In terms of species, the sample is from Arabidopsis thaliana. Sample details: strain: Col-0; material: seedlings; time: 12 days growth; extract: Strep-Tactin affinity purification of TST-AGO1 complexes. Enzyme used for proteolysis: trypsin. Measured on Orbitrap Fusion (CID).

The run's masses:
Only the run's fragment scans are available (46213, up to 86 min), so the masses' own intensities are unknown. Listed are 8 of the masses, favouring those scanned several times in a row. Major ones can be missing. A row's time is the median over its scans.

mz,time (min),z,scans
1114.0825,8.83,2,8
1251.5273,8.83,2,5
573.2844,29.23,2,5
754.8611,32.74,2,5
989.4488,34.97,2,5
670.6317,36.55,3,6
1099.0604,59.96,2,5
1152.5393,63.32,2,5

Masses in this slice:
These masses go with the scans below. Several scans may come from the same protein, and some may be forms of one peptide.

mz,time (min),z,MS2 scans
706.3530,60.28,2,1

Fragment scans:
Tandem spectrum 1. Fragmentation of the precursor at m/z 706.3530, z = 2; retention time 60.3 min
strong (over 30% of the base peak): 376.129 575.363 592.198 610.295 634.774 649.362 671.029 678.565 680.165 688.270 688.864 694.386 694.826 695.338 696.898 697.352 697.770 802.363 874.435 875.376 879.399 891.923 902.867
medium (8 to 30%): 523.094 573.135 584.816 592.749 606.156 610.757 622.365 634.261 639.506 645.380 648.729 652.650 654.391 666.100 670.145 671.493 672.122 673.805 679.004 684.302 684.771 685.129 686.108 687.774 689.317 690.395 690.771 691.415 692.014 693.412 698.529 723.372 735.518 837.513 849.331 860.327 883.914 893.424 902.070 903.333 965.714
Peak labels:
y6	610.295
y7	723.372
b6	689.317
precursor-H2O(2+)	697.352
Top candidate: GQNFELLSFGSGR
Estimated confidence: 60%
From: Cytochrome P450 71B26 (CYP71B26, Q9LTL0), if the peptide is right

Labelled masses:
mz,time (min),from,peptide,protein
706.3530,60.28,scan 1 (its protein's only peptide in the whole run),GQNFELLSFGSGR (uncertain),"CYP71B26, if the peptide is right (rests on one peptide)"